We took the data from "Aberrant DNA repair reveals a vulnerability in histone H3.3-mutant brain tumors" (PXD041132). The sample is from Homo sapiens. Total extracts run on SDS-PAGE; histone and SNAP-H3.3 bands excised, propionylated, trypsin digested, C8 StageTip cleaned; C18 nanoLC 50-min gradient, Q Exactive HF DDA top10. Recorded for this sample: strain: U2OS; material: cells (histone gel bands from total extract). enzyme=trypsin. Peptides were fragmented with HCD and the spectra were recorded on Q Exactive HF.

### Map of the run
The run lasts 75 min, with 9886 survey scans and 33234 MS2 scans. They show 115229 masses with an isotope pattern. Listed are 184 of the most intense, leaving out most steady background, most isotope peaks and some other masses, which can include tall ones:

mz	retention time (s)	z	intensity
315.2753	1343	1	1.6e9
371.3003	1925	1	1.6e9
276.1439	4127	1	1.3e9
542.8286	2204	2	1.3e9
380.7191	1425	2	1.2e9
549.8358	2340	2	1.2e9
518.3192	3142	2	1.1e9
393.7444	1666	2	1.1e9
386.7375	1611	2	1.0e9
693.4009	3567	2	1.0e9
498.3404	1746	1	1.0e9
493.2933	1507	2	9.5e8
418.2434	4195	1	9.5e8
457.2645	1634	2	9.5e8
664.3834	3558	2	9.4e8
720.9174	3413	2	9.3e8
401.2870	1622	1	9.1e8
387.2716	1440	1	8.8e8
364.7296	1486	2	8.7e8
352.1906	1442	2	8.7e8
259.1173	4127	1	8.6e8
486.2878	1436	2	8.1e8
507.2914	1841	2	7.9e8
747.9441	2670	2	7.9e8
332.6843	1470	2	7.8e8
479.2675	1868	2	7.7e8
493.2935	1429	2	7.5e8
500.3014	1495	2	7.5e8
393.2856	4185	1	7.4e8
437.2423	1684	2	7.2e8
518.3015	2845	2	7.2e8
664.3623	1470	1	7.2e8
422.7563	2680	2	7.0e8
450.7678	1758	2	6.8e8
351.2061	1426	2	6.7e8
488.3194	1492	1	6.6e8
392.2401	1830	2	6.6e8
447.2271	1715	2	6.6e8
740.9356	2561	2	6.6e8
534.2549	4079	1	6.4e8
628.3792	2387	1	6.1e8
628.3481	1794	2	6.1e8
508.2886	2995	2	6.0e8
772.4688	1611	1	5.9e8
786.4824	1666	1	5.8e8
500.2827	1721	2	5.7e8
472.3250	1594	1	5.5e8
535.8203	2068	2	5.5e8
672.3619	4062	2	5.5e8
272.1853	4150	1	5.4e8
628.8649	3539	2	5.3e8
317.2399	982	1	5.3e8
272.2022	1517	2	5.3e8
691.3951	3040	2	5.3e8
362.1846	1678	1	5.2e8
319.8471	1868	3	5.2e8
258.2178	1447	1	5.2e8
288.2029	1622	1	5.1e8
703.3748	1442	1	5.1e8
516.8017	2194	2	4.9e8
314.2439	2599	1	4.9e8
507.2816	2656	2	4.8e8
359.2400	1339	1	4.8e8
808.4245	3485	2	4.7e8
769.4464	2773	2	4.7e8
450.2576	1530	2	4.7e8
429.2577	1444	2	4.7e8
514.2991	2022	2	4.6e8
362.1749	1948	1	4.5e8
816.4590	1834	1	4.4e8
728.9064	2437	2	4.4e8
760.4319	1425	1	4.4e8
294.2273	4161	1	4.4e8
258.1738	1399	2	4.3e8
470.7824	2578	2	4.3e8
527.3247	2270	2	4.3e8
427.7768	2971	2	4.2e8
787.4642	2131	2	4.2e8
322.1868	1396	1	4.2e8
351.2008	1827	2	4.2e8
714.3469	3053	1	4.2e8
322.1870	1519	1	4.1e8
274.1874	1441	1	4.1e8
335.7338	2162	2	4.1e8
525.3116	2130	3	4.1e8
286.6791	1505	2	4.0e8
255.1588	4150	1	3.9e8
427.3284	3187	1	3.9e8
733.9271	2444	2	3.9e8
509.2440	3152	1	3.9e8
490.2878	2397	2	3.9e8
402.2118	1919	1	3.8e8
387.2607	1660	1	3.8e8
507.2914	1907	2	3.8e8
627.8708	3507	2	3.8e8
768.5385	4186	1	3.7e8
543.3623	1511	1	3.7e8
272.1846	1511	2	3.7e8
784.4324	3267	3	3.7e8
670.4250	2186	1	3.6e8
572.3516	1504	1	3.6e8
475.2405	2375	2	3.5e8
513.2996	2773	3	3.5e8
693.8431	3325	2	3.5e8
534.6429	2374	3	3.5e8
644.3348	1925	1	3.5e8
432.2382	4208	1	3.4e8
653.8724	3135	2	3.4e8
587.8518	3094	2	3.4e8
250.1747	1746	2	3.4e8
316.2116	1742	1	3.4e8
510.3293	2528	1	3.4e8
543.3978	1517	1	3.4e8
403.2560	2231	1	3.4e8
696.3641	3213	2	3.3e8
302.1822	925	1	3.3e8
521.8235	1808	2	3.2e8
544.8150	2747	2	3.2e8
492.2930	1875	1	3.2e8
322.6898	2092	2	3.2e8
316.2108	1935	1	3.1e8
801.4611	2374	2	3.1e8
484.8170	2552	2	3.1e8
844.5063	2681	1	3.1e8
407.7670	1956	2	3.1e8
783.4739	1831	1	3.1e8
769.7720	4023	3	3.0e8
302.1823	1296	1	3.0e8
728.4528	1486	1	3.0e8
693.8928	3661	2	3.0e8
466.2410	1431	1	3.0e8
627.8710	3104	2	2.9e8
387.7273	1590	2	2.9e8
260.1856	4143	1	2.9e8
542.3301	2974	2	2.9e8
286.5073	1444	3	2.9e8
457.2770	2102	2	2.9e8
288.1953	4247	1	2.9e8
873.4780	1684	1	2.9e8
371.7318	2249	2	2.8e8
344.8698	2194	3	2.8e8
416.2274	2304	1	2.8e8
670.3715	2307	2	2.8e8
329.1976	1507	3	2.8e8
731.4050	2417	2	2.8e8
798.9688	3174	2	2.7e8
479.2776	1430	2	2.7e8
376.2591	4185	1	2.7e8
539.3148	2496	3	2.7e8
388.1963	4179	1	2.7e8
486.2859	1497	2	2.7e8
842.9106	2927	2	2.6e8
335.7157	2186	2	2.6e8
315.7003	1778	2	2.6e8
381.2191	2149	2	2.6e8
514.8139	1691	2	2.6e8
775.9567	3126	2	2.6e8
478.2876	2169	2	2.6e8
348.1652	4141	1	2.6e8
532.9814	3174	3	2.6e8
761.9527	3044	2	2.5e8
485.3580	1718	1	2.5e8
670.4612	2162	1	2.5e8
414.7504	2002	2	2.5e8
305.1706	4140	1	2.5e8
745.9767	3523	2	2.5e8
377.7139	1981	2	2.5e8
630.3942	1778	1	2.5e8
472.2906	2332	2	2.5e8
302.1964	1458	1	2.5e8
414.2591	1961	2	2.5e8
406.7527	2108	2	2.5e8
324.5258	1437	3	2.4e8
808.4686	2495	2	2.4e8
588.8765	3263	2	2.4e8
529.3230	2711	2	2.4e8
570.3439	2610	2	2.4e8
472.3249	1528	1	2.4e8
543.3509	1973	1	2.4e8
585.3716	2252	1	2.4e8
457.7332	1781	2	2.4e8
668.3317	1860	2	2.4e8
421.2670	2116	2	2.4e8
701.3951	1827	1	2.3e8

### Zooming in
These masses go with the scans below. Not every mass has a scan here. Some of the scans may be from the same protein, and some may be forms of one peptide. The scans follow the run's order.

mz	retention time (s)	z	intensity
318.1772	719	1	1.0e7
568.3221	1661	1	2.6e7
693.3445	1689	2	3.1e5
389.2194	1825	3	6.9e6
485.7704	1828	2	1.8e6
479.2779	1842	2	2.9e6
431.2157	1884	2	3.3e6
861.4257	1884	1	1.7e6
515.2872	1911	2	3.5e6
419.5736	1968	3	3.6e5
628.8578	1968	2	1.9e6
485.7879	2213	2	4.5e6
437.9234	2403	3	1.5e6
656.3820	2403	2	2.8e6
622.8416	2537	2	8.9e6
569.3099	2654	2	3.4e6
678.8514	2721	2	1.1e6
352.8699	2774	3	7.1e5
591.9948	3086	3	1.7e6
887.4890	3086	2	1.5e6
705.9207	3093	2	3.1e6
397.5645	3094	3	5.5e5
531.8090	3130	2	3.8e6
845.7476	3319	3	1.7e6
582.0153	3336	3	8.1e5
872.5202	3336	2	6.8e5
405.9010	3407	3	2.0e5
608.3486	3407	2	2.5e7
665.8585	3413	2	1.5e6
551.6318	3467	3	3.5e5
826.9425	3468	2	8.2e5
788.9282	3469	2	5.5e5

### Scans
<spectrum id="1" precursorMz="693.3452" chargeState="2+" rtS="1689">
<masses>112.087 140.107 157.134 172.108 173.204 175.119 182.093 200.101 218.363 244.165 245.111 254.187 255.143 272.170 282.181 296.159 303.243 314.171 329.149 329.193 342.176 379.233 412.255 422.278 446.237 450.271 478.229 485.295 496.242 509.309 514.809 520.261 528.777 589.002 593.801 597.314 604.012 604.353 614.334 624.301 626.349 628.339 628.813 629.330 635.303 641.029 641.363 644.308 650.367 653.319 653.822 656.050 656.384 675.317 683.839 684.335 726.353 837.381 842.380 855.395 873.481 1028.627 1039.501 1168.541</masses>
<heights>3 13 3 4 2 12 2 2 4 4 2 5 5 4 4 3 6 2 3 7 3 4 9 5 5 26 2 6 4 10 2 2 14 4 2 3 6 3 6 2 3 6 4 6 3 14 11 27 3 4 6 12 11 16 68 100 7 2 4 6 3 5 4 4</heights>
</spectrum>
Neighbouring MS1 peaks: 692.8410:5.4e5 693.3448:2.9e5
Possible peptides:
- QAEK[+56.0262]EEERGPR as its M+1 isotope, fairly confident
What each peak is: imm R-NH3 = 112.087, a2 = 172.108, y1 = 175.119, b2-H2O = 182.093, b2 = 200.101, y2-NH3 = 255.143, y2 = 272.170, EK[+56.0262]-H2O internal = 296.159, EK[+56.0262] internal = 314.171, b3 = 329.149, y3 = 329.193, y4 = 485.295, b4-NH3 = 496.242, y8-NH3²⁺ = 520.261, y8²⁺ = 528.777, y5-NH3 = 597.314, y5 = 614.334, b5-H2O = 624.301, y10²⁺ = 628.813, precursor-H2O²⁺ = 683.839, precursor-NH3²⁺ = 684.335, y6-NH3 = 726.353, y7-NH3 = 855.395, y8-NH3 = 1039.501, y9-NH3 = 1168.541

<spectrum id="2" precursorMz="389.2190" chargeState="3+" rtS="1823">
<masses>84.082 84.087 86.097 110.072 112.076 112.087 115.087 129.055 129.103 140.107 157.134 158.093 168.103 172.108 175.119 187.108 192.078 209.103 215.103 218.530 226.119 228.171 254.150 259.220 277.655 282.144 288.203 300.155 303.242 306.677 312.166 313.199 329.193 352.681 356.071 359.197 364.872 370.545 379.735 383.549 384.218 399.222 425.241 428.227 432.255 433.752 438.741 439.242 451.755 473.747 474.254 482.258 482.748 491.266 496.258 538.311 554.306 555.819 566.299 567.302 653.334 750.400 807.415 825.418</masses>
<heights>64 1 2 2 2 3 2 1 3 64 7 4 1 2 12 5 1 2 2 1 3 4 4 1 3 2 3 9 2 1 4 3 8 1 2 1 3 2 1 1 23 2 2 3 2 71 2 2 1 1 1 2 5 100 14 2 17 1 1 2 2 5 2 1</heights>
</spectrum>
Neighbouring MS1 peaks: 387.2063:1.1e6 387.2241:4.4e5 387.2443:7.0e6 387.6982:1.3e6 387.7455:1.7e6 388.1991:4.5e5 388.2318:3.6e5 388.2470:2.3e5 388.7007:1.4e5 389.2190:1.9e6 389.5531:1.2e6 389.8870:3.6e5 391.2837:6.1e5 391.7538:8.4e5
Possible peptides:
- K[+56.0262]DVGRPQPGR, leaning
- [+56.0262]-KDVGRPQPGR, doubtful
What each peak is for the leading candidate: imm R-NH3 = 112.087, a1 = 157.134, y1-NH3 = 158.093, y1 = 175.119, DV-CO internal = 187.108, DV internal = 215.103, PQ internal = 226.119, y5²⁺ = 277.655, b2-H2O = 282.144, b2 = 300.155, b5²⁺ = 306.677, y3-NH3 = 312.166, VGR internal = 313.199, y3 = 329.193, y7²⁺ = 384.218, b3 = 399.222, y8-NH3²⁺ = 425.241, DVGR internal = 428.227, y8²⁺ = 433.752, y4-H2O = 439.242, y9-H2O²⁺ = 482.258, y9-NH3²⁺ = 482.748, y9²⁺ = 491.266, y5 = 554.306, y7-NH3 = 750.400

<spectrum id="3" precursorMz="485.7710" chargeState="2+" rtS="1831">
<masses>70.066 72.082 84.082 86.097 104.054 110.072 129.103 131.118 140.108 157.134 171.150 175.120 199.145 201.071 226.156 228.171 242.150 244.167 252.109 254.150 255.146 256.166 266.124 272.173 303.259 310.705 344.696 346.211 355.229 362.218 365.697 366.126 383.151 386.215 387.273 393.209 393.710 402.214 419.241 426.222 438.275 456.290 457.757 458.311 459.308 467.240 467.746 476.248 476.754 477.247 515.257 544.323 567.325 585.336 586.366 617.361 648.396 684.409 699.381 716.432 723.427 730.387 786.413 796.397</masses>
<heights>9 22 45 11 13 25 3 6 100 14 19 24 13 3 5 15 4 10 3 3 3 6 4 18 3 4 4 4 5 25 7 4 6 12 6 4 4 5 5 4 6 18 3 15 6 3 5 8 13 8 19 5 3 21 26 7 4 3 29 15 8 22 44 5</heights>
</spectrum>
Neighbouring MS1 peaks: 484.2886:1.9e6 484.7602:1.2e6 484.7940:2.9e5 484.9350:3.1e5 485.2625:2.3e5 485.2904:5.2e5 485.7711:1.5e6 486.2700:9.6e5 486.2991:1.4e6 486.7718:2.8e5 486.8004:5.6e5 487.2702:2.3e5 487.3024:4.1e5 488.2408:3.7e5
Possible peptides:
- K[+56.0262]SK[+56.0262]ENPR, tentative
- [+56.0262]-KSK[+56.0262]ENPR, doubtful
What each peak is for the leading candidate: imm P = 70.066, a1 = 157.134, y1 = 175.120, a2 = 244.167, b2-H2O = 254.150, y2-NH3 = 255.146, y2 = 272.173, y3 = 386.215, y6²⁺ = 393.710, b3-H2O = 438.275, y4 = 515.257, y5 = 699.381, y6 = 786.413

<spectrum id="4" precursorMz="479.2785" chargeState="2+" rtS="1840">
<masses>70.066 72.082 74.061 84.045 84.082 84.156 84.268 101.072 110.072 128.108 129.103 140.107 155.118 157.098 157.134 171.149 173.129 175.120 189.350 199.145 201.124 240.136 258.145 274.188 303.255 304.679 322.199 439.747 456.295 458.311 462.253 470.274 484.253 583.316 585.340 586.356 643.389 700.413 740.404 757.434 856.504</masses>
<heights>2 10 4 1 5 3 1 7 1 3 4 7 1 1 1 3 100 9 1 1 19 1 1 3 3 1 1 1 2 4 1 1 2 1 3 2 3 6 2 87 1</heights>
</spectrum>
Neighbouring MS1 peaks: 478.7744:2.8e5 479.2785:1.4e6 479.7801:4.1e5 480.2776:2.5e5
Possible peptides:
- TVGGGQK[+56.0262]VR, fairly confident
What each peak is: imm V = 72.082, a1 = 74.061, imm Q-NH3 = 84.045, imm Q = 101.072, VG-CO internal = 129.103, VG internal = 157.098, a2 = 173.129, y1 = 175.120, b2 = 201.124, b3-H2O = 240.136, b3 = 258.145, y2 = 274.188, y5²⁺ = 322.199, y3 = 458.311, precursor-H2O²⁺ = 470.274, y5 = 643.389, y6 = 700.413, y7-NH3 = 740.404, y7 = 757.434, y8 = 856.504

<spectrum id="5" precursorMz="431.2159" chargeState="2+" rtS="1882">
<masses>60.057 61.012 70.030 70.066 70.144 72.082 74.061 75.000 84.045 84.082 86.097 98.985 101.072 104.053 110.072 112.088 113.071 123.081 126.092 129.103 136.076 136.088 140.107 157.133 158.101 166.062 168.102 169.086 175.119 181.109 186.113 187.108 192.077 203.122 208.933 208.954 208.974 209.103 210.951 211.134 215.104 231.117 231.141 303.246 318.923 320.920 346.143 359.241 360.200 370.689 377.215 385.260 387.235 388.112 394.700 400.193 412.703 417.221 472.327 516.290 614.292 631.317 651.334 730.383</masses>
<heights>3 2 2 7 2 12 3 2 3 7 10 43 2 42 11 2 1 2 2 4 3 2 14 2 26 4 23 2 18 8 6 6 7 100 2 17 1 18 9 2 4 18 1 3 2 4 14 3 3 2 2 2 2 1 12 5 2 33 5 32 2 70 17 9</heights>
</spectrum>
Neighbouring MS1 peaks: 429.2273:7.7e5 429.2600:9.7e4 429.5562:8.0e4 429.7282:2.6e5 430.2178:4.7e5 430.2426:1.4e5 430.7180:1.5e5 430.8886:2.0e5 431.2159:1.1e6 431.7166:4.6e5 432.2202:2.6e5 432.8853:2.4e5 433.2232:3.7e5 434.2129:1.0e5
Possible peptides:
- MVDVGGQR, confident
What each peak is: imm V = 72.082, imm Q-NH3 = 84.045, imm Q = 101.072, imm M = 104.053, imm R-NH3 = 112.088, y1 = 175.119, VD-CO internal = 187.108, a2 = 203.122, VD internal = 215.104, b2 = 231.117, b3 = 346.143, y3 = 360.200, y4-NH3 = 400.193, y4 = 417.221, y5 = 516.290, y6-NH3 = 614.292, y6 = 631.317, y7 = 730.383

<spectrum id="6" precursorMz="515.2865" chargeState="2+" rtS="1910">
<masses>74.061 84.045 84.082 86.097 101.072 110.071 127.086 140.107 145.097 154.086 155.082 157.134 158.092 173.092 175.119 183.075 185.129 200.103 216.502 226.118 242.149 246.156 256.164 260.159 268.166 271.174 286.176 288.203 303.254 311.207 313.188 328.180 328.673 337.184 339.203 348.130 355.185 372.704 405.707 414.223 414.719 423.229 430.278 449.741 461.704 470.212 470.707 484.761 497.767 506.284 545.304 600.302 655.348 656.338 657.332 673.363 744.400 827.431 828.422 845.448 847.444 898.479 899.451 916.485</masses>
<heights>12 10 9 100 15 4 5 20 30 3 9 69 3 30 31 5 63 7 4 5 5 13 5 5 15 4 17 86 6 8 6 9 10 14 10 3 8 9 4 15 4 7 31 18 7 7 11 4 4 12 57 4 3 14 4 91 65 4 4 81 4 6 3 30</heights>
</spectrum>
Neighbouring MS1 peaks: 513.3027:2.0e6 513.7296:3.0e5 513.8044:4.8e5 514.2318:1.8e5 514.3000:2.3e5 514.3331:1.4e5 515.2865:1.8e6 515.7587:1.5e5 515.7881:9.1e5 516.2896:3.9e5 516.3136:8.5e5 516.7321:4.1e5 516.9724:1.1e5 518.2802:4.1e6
Possible peptides:
- LATAQDK[+56.0262]AR, fairly confident
What each peak is: imm T = 74.061, imm Q-NH3 = 84.045, imm L/I = 86.097, imm Q = 101.072, AT-CO internal = 145.097, AT-H2O internal = 155.082, a2 = 157.134, y1-NH3 = 158.092, AT internal = 173.092, y1 = 175.119, b2 = 185.129, AQ internal = 200.103, y2 = 246.156, K[+56.0262]A internal = 256.164, b3-H2O = 268.166, b3 = 286.176, y5-H2O²⁺ = 328.180, y5-NH3²⁺ = 328.673, y5²⁺ = 337.184, b4-H2O = 339.203, y6²⁺ = 372.704, y7-H2O²⁺ = 414.223, y7-NH3²⁺ = 414.719, y7²⁺ = 423.229, y3 = 430.278, y8-H2O²⁺ = 449.741, precursor-H2O²⁺ = 506.284, y4 = 545.304, b6 = 600.302, y5-H2O = 655.348, y5-NH3 = 656.338, y5 = 673.363, y6 = 744.400, y7-H2O = 827.431, y7-NH3 = 828.422, y7 = 845.448, y8-H2O = 898.479, y8-NH3 = 899.451, y8 = 916.485

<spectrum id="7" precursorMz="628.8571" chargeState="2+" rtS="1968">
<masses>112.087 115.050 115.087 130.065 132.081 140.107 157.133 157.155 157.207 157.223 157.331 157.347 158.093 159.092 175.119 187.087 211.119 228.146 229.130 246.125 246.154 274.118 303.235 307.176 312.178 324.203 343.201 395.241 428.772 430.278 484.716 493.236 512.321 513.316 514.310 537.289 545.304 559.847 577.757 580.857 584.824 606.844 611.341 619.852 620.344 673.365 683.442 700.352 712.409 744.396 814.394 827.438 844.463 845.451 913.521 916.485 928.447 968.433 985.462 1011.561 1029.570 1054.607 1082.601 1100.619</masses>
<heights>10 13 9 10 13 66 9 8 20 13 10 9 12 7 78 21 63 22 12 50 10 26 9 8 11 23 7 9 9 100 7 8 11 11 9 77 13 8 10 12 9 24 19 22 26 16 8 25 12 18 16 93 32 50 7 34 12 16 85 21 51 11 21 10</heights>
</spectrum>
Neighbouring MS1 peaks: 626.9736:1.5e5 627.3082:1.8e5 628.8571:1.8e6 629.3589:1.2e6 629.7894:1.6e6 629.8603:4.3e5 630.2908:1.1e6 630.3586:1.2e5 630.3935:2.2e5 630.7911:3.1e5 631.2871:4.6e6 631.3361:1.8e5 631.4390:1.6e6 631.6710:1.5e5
Against scan 6, this peptide measures about 227.14 Da heavier. Recurring here: that scan's y1, y2, y3, y4, y5, y6, y7 and y8. Shifted by that mass: that scan's b3 to 513.316 (b5 here), b6 to 827.438 (b8 here).
Possible peptides:
- ARLATAQDK[+56.0262]AR, fairly confident
What each peak is: imm R-NH3 = 112.087, y1-NH3 = 158.093, y1 = 175.119, b2-NH3 = 211.119, b2 = 228.146, y2-NH3 = 229.130, y2 = 246.154, b3-NH3 = 324.203, b4-NH3 = 395.241, y3 = 430.278, b5 = 513.316, y4 = 545.304, y10-NH3²⁺ = 584.824, precursor-H2O²⁺ = 619.852, precursor-NH3²⁺ = 620.344, y5 = 673.365, b7 = 712.409, y6 = 744.396, b8 = 827.438, y7 = 845.451, y8 = 916.485, b9 = 1011.561, y9 = 1029.570, a10 = 1054.607, b10 = 1082.601

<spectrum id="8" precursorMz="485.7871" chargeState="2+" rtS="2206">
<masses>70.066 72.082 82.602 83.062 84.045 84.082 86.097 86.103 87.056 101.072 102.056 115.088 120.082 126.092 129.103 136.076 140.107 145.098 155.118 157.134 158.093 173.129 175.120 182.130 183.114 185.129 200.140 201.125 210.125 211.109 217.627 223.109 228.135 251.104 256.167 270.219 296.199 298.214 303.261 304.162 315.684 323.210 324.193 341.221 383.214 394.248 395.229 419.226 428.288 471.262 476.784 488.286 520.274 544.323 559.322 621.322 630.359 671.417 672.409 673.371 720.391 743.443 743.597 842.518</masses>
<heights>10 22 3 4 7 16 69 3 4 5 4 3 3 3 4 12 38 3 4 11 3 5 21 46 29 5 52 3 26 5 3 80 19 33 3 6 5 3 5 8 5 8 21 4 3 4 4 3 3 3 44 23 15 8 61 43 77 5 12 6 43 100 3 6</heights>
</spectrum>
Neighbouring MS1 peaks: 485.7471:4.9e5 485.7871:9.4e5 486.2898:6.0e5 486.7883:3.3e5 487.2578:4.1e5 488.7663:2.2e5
Possible peptides:
- QVLAAK[+56.0262]ER, fairly confident
What each peak is: imm V = 72.082, imm E-H2O = 84.045, imm L/I = 86.097, a1 = 101.072, imm E = 102.056, LA-CO internal = 157.134, y1-NH3 = 158.093, y1 = 175.120, LA internal = 185.129, a2 = 200.140, b2-H2O = 210.125, b2-NH3 = 211.109, b2 = 228.135, AK[+56.0262] internal = 256.167, y2 = 304.162, y5²⁺ = 315.684, b3-H2O = 323.210, b3-NH3 = 324.193, b3 = 341.221, b4-H2O = 394.248, b4-NH3 = 395.229, y3-NH3 = 471.262, precursor-H2O²⁺ = 476.784, y3 = 488.286, y4 = 559.322, y5 = 630.359, y6 = 743.443, y7 = 842.518

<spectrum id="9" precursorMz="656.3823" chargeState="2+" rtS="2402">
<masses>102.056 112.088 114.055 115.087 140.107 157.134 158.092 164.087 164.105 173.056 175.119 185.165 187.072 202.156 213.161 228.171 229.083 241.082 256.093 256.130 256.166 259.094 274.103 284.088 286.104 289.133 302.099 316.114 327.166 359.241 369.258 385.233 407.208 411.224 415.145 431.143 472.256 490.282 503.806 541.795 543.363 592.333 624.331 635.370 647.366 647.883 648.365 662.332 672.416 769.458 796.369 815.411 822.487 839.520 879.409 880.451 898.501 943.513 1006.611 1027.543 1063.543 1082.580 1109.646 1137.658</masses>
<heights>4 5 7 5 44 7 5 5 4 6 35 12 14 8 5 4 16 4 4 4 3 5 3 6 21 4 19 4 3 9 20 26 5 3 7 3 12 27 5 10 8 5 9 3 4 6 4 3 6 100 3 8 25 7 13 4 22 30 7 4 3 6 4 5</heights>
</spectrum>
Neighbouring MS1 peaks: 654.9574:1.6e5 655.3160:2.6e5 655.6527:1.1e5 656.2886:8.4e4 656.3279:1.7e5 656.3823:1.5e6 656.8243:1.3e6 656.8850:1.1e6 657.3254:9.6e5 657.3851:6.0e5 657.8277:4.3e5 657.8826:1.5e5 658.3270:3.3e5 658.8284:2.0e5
Possible peptides:
- LVRPK[+56.0262]GDK[+56.0262]MR, fairly confident
What each peak is: imm R-NH3 = 112.088, y1-NH3 = 158.092, y1 = 175.119, a2 = 185.165, b2 = 213.161, y2-NH3 = 289.133, b3 = 369.258, y7²⁺ = 472.256, y3 = 490.282, b8²⁺ = 503.806, y8-NH3²⁺ = 541.795, y5 = 662.332, b7 = 822.487, y7 = 943.513, b8 = 1006.611, y8-NH3 = 1082.580, b9 = 1137.658

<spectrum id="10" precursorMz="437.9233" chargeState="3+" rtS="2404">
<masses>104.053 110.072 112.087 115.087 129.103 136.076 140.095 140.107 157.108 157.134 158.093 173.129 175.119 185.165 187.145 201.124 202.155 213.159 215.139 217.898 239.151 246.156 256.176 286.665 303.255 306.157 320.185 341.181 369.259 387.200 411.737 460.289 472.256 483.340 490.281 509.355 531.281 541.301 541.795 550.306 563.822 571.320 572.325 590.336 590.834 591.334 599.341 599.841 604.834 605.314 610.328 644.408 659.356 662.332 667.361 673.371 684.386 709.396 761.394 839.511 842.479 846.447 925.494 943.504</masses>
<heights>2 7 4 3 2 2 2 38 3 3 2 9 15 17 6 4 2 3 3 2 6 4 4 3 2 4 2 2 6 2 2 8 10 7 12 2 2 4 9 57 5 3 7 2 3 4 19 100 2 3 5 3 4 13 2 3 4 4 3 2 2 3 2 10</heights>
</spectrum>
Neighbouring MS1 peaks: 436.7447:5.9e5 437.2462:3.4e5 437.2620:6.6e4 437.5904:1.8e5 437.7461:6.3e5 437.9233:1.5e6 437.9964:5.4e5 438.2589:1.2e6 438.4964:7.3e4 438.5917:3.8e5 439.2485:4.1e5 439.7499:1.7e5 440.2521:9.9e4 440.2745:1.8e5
The same neutral mass as scan 9, at another charge and at about the same time. Shared peaks include scan 9's b2, b3, y1, y3, y5, y7 and y7²⁺.
Possible peptides:
- LVRPK[+56.0262]GDK[+56.0262]MR, fairly confident
What each peak is: imm M = 104.053, imm R-NH3 = 112.087, y1-H2O = 157.108, y1-NH3 = 158.093, y1 = 175.119, a2 = 185.165, b2 = 213.159, VR internal = 256.176, y2 = 306.157, b3 = 369.259, y7²⁺ = 472.256, y3 = 490.281, y8-H2O²⁺ = 541.301, y8-NH3²⁺ = 541.795, y8²⁺ = 550.306, y9-H2O²⁺ = 590.834, y9-NH3²⁺ = 591.334, y9²⁺ = 599.841, y4 = 605.314, y5 = 662.332, y6 = 846.447, y7-H2O = 925.494, y7 = 943.504

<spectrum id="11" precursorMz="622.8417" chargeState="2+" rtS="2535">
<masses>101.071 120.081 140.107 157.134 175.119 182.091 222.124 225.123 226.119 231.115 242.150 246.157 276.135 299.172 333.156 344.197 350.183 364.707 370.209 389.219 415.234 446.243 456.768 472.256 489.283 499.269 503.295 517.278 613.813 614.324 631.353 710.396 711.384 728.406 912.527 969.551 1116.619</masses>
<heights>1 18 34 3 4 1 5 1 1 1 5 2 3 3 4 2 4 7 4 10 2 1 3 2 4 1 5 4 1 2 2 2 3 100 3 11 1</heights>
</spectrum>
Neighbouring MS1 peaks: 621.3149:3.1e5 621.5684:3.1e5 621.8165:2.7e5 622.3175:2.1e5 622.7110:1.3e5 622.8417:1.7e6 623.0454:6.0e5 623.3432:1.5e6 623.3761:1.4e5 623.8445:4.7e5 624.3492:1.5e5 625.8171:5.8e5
Possible peptides:
- GAFGK[+56.0262]PQGTVAR, fairly confident
What each peak is: a2 = 101.071, imm F = 120.081, y1 = 175.119, PQ internal = 226.119, GK[+56.0262] internal = 242.150, y2 = 246.157, b3 = 276.135, b4 = 333.156, y7²⁺ = 364.707, FGK[+56.0262] internal = 389.219, y8²⁺ = 456.768, a5 = 489.283, b5-H2O = 499.269, y5 = 503.295, b5 = 517.278, y6 = 631.353, y7-H2O = 710.396, y7-NH3 = 711.384, y7 = 728.406, y8 = 912.527, y9 = 969.551, y10 = 1116.619

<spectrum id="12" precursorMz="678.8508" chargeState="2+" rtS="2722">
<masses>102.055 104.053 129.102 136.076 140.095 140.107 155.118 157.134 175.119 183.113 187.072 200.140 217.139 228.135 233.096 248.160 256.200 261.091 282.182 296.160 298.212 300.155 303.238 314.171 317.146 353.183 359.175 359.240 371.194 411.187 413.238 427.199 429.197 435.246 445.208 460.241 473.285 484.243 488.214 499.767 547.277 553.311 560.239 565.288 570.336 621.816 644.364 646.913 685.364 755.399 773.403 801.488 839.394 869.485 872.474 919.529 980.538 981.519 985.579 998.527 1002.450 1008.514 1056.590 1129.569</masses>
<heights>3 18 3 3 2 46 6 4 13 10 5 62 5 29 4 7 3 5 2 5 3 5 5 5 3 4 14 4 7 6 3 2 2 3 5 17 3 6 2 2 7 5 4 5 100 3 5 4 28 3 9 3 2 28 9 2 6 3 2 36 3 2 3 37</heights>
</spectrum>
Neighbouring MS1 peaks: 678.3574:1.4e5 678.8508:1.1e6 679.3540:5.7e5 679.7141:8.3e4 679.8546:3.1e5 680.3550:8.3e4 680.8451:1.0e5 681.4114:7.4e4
Possible peptides:
- NLMEK[+56.0262]DPNK[+56.0262]R, fairly confident
What each peak is: imm E = 102.055, imm M = 104.053, y1 = 175.119, a2 = 200.140, b2 = 228.135, ME-CO internal = 233.096, ME internal = 261.091, EK[+56.0262]-H2O internal = 296.160, K[+56.0262]D internal = 300.155, EK[+56.0262] internal = 314.171, b3 = 359.175, y2 = 359.240, EK[+56.0262]D-H2O internal = 411.187, MEK[+56.0262]-H2O internal = 427.199, EK[+56.0262]D internal = 429.197, y6²⁺ = 435.246, MEK[+56.0262] internal = 445.208, y3 = 473.285, b4 = 488.214, y7²⁺ = 499.767, y4-NH3 = 553.311, MEK[+56.0262]D internal = 560.239, y8²⁺ = 565.288, y4 = 570.336, y5 = 685.364, y6 = 869.485, y7 = 998.527, y8 = 1129.569

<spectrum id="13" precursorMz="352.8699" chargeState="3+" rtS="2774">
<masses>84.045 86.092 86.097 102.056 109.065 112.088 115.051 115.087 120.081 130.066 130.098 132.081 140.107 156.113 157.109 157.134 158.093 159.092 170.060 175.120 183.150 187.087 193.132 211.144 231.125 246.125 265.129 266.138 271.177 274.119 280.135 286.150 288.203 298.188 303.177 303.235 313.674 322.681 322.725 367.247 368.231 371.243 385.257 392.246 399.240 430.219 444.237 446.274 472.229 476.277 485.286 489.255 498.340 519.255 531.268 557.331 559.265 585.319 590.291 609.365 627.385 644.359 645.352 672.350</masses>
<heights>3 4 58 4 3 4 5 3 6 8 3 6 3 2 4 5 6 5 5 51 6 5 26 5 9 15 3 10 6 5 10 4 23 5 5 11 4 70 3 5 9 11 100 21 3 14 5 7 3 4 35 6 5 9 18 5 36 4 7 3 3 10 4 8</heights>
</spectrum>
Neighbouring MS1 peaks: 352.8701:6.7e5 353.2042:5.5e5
Possible peptides:
- SWRELPLR, confident
What each peak is: imm E-H2O = 84.045, imm L/I = 86.097, imm E = 102.056, imm R-NH3 = 112.088, y1-H2O = 157.109, y1-NH3 = 158.093, imm W = 159.092, y1 = 175.120, LP-CO internal = 183.150, y3²⁺ = 193.132, LP internal = 211.144, a2 = 246.125, y2-NH3 = 271.177, b2 = 274.119, b4²⁺ = 280.135, RE internal = 286.150, y2 = 288.203, y3-H2O = 367.247, y3-NH3 = 368.231, y3 = 385.257, y6²⁺ = 392.246, b3 = 430.219, WRE internal = 472.229, y7-H2O²⁺ = 476.277, y7²⁺ = 485.286, y4 = 498.340, a4 = 531.268, b4 = 559.265, WREL internal = 585.319, y5 = 627.385, b5 = 672.350

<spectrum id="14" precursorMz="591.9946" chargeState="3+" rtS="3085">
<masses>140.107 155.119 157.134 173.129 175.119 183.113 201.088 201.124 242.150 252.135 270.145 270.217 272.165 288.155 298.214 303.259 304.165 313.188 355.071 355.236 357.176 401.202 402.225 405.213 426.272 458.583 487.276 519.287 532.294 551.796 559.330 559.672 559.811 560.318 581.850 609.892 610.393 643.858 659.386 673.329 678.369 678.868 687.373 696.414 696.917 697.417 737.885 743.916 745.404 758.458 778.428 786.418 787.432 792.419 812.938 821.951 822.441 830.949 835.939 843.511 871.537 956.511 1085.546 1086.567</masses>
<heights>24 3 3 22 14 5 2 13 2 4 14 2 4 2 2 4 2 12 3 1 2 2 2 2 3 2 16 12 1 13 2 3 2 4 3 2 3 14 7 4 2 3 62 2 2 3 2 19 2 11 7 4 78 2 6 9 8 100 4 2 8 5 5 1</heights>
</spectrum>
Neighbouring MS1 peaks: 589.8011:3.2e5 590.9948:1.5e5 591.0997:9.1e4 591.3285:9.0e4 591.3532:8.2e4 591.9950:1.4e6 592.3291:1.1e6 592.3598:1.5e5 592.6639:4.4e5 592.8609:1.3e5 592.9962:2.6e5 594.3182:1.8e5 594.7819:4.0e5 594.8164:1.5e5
Possible peptides:
- ISSLSK[+56.0262]EGLIERTER, fairly confident
What each peak is: a2 = 173.129, y1 = 175.119, b2-H2O = 183.113, b2 = 201.124, b3-H2O = 270.145, b3 = 288.155, y2 = 304.165, SK[+56.0262]E internal = 401.202, y6²⁺ = 402.225, y3 = 405.213, y8²⁺ = 487.276, y9²⁺ = 551.796, y10²⁺ = 643.858, y5-NH3 = 673.329, y11-H2O²⁺ = 678.369, y11-H2O²⁺+i = 678.868, y11²⁺ = 687.373, y12²⁺ = 743.916, y13-H2O²⁺ = 778.428, y6-NH3 = 786.418, y13²⁺ = 787.432, y14-H2O²⁺ = 821.951, y14-NH3²⁺ = 822.441, y14²⁺ = 830.949, y8-NH3 = 956.511

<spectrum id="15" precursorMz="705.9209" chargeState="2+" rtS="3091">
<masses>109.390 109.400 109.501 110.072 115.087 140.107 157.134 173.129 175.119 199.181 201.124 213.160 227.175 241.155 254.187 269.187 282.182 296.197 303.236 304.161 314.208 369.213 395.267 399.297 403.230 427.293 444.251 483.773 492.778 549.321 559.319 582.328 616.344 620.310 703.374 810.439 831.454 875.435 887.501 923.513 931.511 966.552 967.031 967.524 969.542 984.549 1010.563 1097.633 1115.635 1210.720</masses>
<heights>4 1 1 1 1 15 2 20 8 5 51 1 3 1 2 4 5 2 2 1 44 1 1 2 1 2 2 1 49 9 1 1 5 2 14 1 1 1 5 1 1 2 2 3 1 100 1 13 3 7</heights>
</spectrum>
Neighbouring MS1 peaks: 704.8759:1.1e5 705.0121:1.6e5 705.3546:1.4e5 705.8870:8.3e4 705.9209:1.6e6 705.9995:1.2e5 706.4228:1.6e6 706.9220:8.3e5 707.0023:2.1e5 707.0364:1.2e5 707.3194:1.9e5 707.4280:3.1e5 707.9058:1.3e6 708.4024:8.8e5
Possible peptides:
- TVLLPK[+56.0262]SGGVVER, fairly confident
What each peak is: a2 = 173.129, y1 = 175.119, LL-CO internal = 199.181, b2 = 201.124, VL internal = 213.160, LL internal = 227.175, PK[+56.0262]-CO internal = 254.187, PK[+56.0262] internal = 282.182, b3-H2O = 296.197, y2 = 304.161, b3 = 314.208, PK[+56.0262]S internal = 369.213, LPK[+56.0262] internal = 395.267, a4 = 399.297, y3 = 403.230, b4 = 427.293, y8²⁺ = 444.251, y9-H2O²⁺ = 483.773, y9²⁺ = 492.778, y10²⁺ = 549.321, y5 = 559.319, PK[+56.0262]SGGV internal = 582.328, y6 = 616.344, y7 = 703.374, y8 = 887.501, y9-NH3 = 967.524, y9 = 984.549, y10 = 1097.633, y11 = 1210.720

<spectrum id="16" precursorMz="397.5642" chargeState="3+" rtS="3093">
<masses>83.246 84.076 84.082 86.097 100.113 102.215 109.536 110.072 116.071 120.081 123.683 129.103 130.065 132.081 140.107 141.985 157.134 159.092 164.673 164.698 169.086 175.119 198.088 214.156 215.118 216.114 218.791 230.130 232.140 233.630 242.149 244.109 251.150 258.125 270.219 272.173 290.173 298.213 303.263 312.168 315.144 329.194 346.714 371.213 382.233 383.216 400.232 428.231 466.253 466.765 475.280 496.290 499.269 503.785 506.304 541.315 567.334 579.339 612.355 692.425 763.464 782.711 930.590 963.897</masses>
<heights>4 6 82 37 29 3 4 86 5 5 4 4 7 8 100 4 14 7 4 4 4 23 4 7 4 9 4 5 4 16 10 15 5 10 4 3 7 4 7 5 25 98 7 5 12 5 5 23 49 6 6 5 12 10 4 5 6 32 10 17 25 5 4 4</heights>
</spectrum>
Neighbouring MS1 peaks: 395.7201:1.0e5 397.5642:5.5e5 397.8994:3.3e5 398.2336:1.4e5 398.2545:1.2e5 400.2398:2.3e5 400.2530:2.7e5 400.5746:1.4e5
Possible peptides:
- K[+56.0262]GWALLHPGR, fairly confident
What each peak is: imm L/I = 86.097, imm H = 110.072, a1 = 157.134, imm W = 159.092, y1 = 175.119, a2 = 214.156, y2-NH3 = 215.118, GW-CO internal = 216.114, WA-CO internal = 230.130, y2 = 232.140, y4²⁺ = 233.630, b2 = 242.149, GW internal = 244.109, LH internal = 251.150, WA internal = 258.125, y5²⁺ = 290.173, ALL internal = 298.213, y3-NH3 = 312.168, GWA internal = 315.144, y3 = 329.194, y6²⁺ = 346.714, y7²⁺ = 382.233, a3 = 400.232, b3 = 428.231, y4 = 466.253, y8-NH3²⁺ = 466.765, y8²⁺ = 475.280, b4 = 499.269, y9²⁺ = 503.785, y5 = 579.339, b5 = 612.355, y6 = 692.425, y7 = 763.464

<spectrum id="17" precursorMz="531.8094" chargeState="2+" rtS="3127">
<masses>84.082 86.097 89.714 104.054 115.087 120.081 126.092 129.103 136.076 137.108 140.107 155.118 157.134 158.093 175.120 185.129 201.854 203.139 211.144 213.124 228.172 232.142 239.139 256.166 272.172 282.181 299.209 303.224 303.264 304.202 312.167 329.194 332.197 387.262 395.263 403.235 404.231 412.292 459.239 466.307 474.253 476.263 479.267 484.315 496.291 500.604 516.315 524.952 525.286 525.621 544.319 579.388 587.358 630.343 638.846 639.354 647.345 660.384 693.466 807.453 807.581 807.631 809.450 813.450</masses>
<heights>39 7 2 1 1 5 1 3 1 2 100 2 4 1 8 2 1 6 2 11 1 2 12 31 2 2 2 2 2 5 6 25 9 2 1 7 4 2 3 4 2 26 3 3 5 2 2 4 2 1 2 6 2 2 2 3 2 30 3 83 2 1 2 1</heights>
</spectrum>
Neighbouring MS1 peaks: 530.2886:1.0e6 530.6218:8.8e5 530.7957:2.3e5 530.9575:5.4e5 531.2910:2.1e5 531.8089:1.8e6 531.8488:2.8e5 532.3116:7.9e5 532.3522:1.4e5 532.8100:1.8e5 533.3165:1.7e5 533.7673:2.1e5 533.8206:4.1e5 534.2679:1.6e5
Possible peptides:
- AK[+56.0262]FK[+56.0262]FPGR, fairly confident
What each peak is: imm F = 120.081, y1-NH3 = 158.093, y1 = 175.120, a2 = 228.172, y2 = 232.142, b2-NH3 = 239.139, b2 = 256.166, K[+56.0262]F-CO internal = 304.202, y3-NH3 = 312.167, y3 = 329.194, K[+56.0262]F internal = 332.197, b3 = 403.235, y6²⁺ = 404.231, y4-NH3 = 459.239, y4 = 476.263, FK[+56.0262]F internal = 479.267, y7²⁺ = 496.291, b4 = 587.358, y5 = 660.384, y6 = 807.453

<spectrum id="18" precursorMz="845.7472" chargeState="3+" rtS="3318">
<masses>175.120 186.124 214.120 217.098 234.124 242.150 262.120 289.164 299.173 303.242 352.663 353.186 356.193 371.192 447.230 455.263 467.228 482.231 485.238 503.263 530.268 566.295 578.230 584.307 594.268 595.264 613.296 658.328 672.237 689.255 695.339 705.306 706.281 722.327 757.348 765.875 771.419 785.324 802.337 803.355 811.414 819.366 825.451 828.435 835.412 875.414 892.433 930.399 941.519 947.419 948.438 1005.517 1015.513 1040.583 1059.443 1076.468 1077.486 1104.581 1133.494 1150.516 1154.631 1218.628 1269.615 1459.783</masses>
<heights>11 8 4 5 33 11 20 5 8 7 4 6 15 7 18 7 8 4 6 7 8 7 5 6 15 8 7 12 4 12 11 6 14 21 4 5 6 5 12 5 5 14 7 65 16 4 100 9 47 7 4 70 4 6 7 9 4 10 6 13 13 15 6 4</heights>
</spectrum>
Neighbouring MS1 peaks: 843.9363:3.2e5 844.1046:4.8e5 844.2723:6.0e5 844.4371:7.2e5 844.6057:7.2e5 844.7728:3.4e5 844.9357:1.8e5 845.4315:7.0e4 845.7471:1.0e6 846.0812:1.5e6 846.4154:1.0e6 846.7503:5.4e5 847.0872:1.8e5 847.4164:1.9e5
Possible peptides:
- NFSDNQLQEGK[+56.0262]NVIGLQM[+15.9949]GTNR, fairly confident
What each peak is: y1 = 175.120, NV-CO internal = 186.124, NV internal = 214.120, a2 = 234.124, QL internal = 242.150, b2 = 262.120, y2 = 289.164, K[+56.0262]N internal = 299.173, y6-H2O²⁺ = 352.663, LQE-H2O internal = 353.186, NQL internal = 356.193, LQE internal = 371.192, y4 = 447.230, GK[+56.0262]NV internal = 455.263, EGK[+56.0262]N internal = 485.238, y9²⁺ = 503.263, y5-CH4SO = 530.268, y5 = 594.268, y6-CH4SO = 658.328, b6-NH3 = 689.255, y6-NH3 = 705.306, b6 = 706.281, y6 = 722.327, b13-NH3²⁺ = 757.348, y7-CH4SO = 771.419, b7-NH3 = 802.337, b7 = 819.366, y8-CH4SO = 828.435, y7 = 835.412, y8-NH3 = 875.414, y8 = 892.433, b8-NH3 = 930.399, y9-CH4SO = 941.519, b8 = 947.419, y9 = 1005.517, y10-CH4SO = 1040.583, b9-NH3 = 1059.443, b9 = 1076.468, y10 = 1104.581, b10 = 1133.494, y11-CH4SO = 1154.631, y11 = 1218.628, y13 = 1459.783

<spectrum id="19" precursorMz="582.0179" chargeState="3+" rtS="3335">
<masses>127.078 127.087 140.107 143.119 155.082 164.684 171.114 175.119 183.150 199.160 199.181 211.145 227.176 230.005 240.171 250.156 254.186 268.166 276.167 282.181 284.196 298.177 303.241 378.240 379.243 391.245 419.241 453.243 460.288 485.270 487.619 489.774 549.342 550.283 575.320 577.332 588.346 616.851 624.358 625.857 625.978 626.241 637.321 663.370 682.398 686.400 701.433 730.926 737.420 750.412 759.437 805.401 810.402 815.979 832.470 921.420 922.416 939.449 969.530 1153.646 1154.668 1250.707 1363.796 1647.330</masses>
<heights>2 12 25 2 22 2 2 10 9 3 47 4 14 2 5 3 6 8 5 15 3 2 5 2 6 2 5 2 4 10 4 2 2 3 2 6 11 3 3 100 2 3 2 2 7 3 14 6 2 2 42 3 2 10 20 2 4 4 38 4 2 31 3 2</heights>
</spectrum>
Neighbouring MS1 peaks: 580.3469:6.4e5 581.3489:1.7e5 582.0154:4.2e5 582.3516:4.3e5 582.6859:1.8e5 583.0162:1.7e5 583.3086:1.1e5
Possible peptides:
- ILGPLPK[+56.0262]HMIQK[+56.0262]TR, fairly confident
What each peak is: GP-CO internal = 127.087, LG-CO internal = 143.119, GP internal = 155.082, LG internal = 171.114, y1 = 175.119, PL-CO internal = 183.150, a2 = 199.181, PL internal = 211.145, b2 = 227.176, PK[+56.0262]-CO internal = 254.186, LGP internal = 268.166, y2 = 276.167, PK[+56.0262] internal = 282.181, b3 = 284.196, PK[+56.0262]H internal = 419.241, y3 = 460.288, y7²⁺ = 485.270, y11³⁺ = 487.619, PK[+56.0262]HM internal = 550.283, y8²⁺ = 577.332, y4 = 588.346, y9-H2O²⁺ = 616.851, y9²⁺ = 625.857, PK[+56.0262]HMI internal = 663.370, y10²⁺ = 682.398, y5 = 701.433, y11²⁺ = 730.926, y12²⁺ = 759.437, y13²⁺ = 815.979, y6 = 832.470, y7 = 969.530, y8 = 1153.646, y9 = 1250.707, y10 = 1363.796

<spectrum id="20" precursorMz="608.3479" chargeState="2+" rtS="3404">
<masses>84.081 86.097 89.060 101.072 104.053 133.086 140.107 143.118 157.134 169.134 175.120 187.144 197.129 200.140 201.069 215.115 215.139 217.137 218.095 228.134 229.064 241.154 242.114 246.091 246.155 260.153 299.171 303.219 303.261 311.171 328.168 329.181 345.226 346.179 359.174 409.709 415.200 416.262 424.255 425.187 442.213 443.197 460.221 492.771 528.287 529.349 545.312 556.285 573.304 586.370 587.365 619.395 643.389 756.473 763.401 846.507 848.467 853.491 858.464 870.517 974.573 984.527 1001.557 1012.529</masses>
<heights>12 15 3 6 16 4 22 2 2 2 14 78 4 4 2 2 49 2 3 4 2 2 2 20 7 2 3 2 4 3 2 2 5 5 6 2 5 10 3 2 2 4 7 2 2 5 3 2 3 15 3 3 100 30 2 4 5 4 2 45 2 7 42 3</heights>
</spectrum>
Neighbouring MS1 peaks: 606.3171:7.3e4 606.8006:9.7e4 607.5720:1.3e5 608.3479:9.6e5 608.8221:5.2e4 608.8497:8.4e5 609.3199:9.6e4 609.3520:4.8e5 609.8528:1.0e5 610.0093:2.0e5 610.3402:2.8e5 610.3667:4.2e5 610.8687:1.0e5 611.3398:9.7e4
Possible peptides:
- TLMNLGGLAVAR, confident
What each peak is: imm L/I = 86.097, imm M = 104.053, y1 = 175.120, a2 = 187.144, b2-H2O = 197.129, NL-CO internal = 200.140, b2 = 215.139, MN-CO internal = 218.095, NL internal = 228.134, MN internal = 246.091, y2 = 246.155, GGLA internal = 299.171, b3-H2O = 328.168, y3 = 345.226, b3 = 346.179, LMN internal = 359.174, y4 = 416.262, b4-H2O = 442.213, b4-NH3 = 443.197, b4 = 460.221, y10-NH3²⁺ = 492.771, y5 = 529.349, a5 = 545.312, b5-NH3 = 556.285, b5 = 573.304, y6 = 586.370, y7 = 643.389, y8 = 756.473, y9-NH3 = 853.491, y9 = 870.517, y10-NH3 = 984.527, y10 = 1001.557

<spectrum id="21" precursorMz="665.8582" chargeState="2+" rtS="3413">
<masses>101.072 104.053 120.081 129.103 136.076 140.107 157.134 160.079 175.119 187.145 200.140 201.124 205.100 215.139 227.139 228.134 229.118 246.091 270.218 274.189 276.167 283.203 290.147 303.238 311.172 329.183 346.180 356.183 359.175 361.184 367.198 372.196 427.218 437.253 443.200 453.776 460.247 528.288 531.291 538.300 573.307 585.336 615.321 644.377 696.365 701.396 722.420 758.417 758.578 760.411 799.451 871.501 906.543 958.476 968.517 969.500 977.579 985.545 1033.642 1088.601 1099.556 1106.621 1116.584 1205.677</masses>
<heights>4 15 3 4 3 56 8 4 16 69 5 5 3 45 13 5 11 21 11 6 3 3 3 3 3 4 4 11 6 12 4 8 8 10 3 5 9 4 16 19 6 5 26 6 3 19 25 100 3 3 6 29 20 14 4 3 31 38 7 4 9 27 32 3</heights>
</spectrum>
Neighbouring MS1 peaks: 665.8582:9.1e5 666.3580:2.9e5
Against scan 20, the neutral mass is about 115.02 Da heavier. Recurring here: that scan's b2, b3 and b5. Moved by the same mass: that scan's y1 to 290.147 (y2 here), y2 to 361.184 (y3 here), y4 to 531.291 (y5 here), y5 to 644.377 (y6 here), y6 to 701.396 (y7 here).
Possible peptides:
- TLMNLGGLAVARD, fairly confident
What each peak is: imm M = 104.053, a2 = 187.145, NL-CO internal = 200.140, b2 = 215.139, NL internal = 228.134, MN internal = 246.091, y2 = 290.147, b3 = 346.180, LMN internal = 359.175, y3 = 361.184, b4-NH3 = 443.200, y5 = 531.291, b5 = 573.307, y6 = 644.377, y7 = 701.396, y8 = 758.417, y9 = 871.501, y10-NH3 = 968.517, y10 = 985.545, y11-NH3 = 1099.556, y11 = 1116.584

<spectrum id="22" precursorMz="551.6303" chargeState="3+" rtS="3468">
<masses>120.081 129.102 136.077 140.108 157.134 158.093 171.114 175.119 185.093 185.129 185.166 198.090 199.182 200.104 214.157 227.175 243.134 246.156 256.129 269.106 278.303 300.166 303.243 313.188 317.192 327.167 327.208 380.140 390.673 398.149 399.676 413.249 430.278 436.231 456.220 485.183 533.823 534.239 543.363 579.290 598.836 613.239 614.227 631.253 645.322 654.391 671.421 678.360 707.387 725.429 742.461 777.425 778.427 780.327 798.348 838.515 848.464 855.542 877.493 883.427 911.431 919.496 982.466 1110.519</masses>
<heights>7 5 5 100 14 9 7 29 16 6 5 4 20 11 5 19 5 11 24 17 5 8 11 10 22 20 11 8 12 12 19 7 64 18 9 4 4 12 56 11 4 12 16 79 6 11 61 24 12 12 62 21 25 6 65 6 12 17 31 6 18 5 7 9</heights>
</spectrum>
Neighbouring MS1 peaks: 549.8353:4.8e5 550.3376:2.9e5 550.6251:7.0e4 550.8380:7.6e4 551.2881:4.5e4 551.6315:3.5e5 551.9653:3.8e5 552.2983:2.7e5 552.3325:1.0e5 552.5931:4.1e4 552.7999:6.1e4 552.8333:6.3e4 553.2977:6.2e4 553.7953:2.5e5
Possible peptides:
- HMESEK[+56.0262]LAQILAAR, fairly confident
What each peak is: LA-CO internal = 157.134, y1-NH3 = 158.093, y1 = 175.119, LA internal = 185.129, IL-CO internal = 199.182, AQ internal = 200.104, IL internal = 227.175, y2 = 246.156, b2 = 269.106, y3-NH3 = 300.166, LAQ internal = 313.188, y3 = 317.192, b3-H2O = 380.140, b6-H2O²⁺ = 390.673, b3 = 398.149, b6²⁺ = 399.676, y4-NH3 = 413.249, y4 = 430.278, b7²⁺ = 456.220, b4 = 485.183, y5 = 543.363, b5 = 614.227, y6-NH3 = 654.391, y6 = 671.421, y7-NH3 = 725.429, y7 = 742.461, b6-H2O = 780.327, b6 = 798.348, y8-NH3 = 838.515, y8 = 855.542, b7 = 911.431, b8 = 982.466, b9 = 1110.519

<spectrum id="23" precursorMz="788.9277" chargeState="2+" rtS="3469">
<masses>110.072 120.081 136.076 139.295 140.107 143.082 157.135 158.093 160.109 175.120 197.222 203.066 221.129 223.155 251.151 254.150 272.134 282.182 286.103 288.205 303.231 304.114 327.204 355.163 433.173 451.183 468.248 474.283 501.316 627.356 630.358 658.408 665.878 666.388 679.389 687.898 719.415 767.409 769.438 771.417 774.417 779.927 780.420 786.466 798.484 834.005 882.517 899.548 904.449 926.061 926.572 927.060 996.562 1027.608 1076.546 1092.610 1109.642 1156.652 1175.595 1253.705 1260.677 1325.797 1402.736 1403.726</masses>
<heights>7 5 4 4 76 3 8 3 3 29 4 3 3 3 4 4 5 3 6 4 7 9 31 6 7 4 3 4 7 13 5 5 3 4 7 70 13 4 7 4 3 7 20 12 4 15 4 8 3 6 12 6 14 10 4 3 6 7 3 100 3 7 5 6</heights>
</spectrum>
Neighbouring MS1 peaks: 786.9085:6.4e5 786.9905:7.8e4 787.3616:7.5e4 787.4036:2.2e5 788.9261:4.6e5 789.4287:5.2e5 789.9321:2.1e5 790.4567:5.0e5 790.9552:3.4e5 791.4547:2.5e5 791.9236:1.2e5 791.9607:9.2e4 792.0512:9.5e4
Possible peptides:
- SDTFINLREVLNR, confident
What each peak is: imm F = 120.081, y1-NH3 = 158.093, y1 = 175.120, b2 = 203.066, y2-NH3 = 272.134, b3-H2O = 286.103, b3 = 304.114, VLN internal = 327.204, b4-H2O = 433.173, b4 = 451.183, y4 = 501.316, y5 = 630.358, y11-NH3²⁺ = 679.389, y11²⁺ = 687.898, y6-NH3 = 769.438, precursor-H2O²⁺ = 779.927, precursor-NH3²⁺ = 780.420, y6 = 786.466, y7-NH3 = 882.517, y7 = 899.548, y8-NH3 = 996.562, b9 = 1076.546, y9-NH3 = 1109.642, b10 = 1175.595, b12 = 1402.736

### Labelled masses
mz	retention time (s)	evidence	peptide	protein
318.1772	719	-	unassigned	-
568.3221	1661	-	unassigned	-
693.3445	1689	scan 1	QAEK[+56.0262]EEERGPR as its M+1 isotope	CLP1
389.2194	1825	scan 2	K[+56.0262]DVGRPQPGR (site uncertain)	TAGLN2
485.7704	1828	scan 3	K[+56.0262]SK[+56.0262]ENPR (site uncertain)	TAGLN2
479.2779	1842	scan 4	TVGGGQK[+56.0262]VR	PLOD3
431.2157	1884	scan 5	MVDVGGQR	GNA13 (or a close relative)
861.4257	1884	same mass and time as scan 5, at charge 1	MVDVGGQR	GNA13 (or a close relative)
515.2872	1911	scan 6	LATAQDK[+56.0262]AR	ABT1
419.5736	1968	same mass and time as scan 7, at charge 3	ARLATAQDK[+56.0262]AR	ABT1
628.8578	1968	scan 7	ARLATAQDK[+56.0262]AR	ABT1
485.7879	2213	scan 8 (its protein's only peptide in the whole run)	QVLAAK[+56.0262]ER	TPD52L2 (rests on one peptide)
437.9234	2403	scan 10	LVRPK[+56.0262]GDK[+56.0262]MR	SERPINH1
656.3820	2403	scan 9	LVRPK[+56.0262]GDK[+56.0262]MR	SERPINH1
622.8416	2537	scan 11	GAFGK[+56.0262]PQGTVAR	RPL10L (or a close relative)
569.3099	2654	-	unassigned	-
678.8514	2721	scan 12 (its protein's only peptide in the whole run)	NLMEK[+56.0262]DPNK[+56.0262]R	CAMK1D (rests on one peptide)
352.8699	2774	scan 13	SWRELPLR	TARS1 (or a close relative)
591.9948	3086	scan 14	ISSLSK[+56.0262]EGLIERTER	MRPL45
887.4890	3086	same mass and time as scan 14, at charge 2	ISSLSK[+56.0262]EGLIERTER	MRPL45
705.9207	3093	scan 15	TVLLPK[+56.0262]SGGVVER	CLP1
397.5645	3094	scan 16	K[+56.0262]GWALLHPGR	PLOD3
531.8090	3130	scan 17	AK[+56.0262]FK[+56.0262]FPGR	RPL10L (or a close relative)
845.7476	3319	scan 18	NFSDNQLQEGK[+56.0262]NVIGLQM[+15.9949]GTNR	TAGLN2
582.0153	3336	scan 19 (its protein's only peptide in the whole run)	ILGPLPK[+56.0262]HMIQK[+56.0262]TR	CLK1 (rests on one peptide)
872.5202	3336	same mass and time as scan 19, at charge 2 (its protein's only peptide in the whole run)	ILGPLPK[+56.0262]HMIQK[+56.0262]TR	CLK1 (rests on one peptide)
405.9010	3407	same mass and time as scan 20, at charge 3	TLMNLGGLAVAR	TAGLN2
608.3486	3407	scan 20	TLMNLGGLAVAR	TAGLN2
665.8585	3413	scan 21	TLMNLGGLAVARD	TAGLN2
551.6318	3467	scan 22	HMESEK[+56.0262]LAQILAAR	OTUD6B
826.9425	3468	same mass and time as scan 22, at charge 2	HMESEK[+56.0262]LAQILAAR	OTUD6B
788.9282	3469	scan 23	SDTFINLREVLNR	CAPN2

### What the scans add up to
- Scans 1 and 15: 2 peptides of Polyribonucleotide 5'-hydroxyl-kinase Clp1 (CLP1, Q92989). These scans cover residues 106-116 and 276-288 of its 425 residues.
- Scans 2, 3, 18, 20 and 21: 5 peptides of Transgelin-2 (TAGLN2, P37802). These scans cover residues 40-49, 128-140 and 154-182 of its 199 residues.
- Scans 4 and 16: 2 peptides of Multifunctional procollagen lysine hydroxylase and glycosyltransferase LH3 (PLOD3, O60568). These scans cover residues 83-91 and 705-714 of its 738 residues.
- Scans 6 and 7: 2 peptides of Activator of basal transcription 1 (ABT1, Q9ULW3). These scans cover residues 234-244 of its 272 residues.
- Scans 11 and 17: 2 peptides of Ribosomal protein uL16-like (RPL10L, Q96L21). These scans cover residues 117-128 and 155-162 of its 214 residues. Each could also come from a close relative.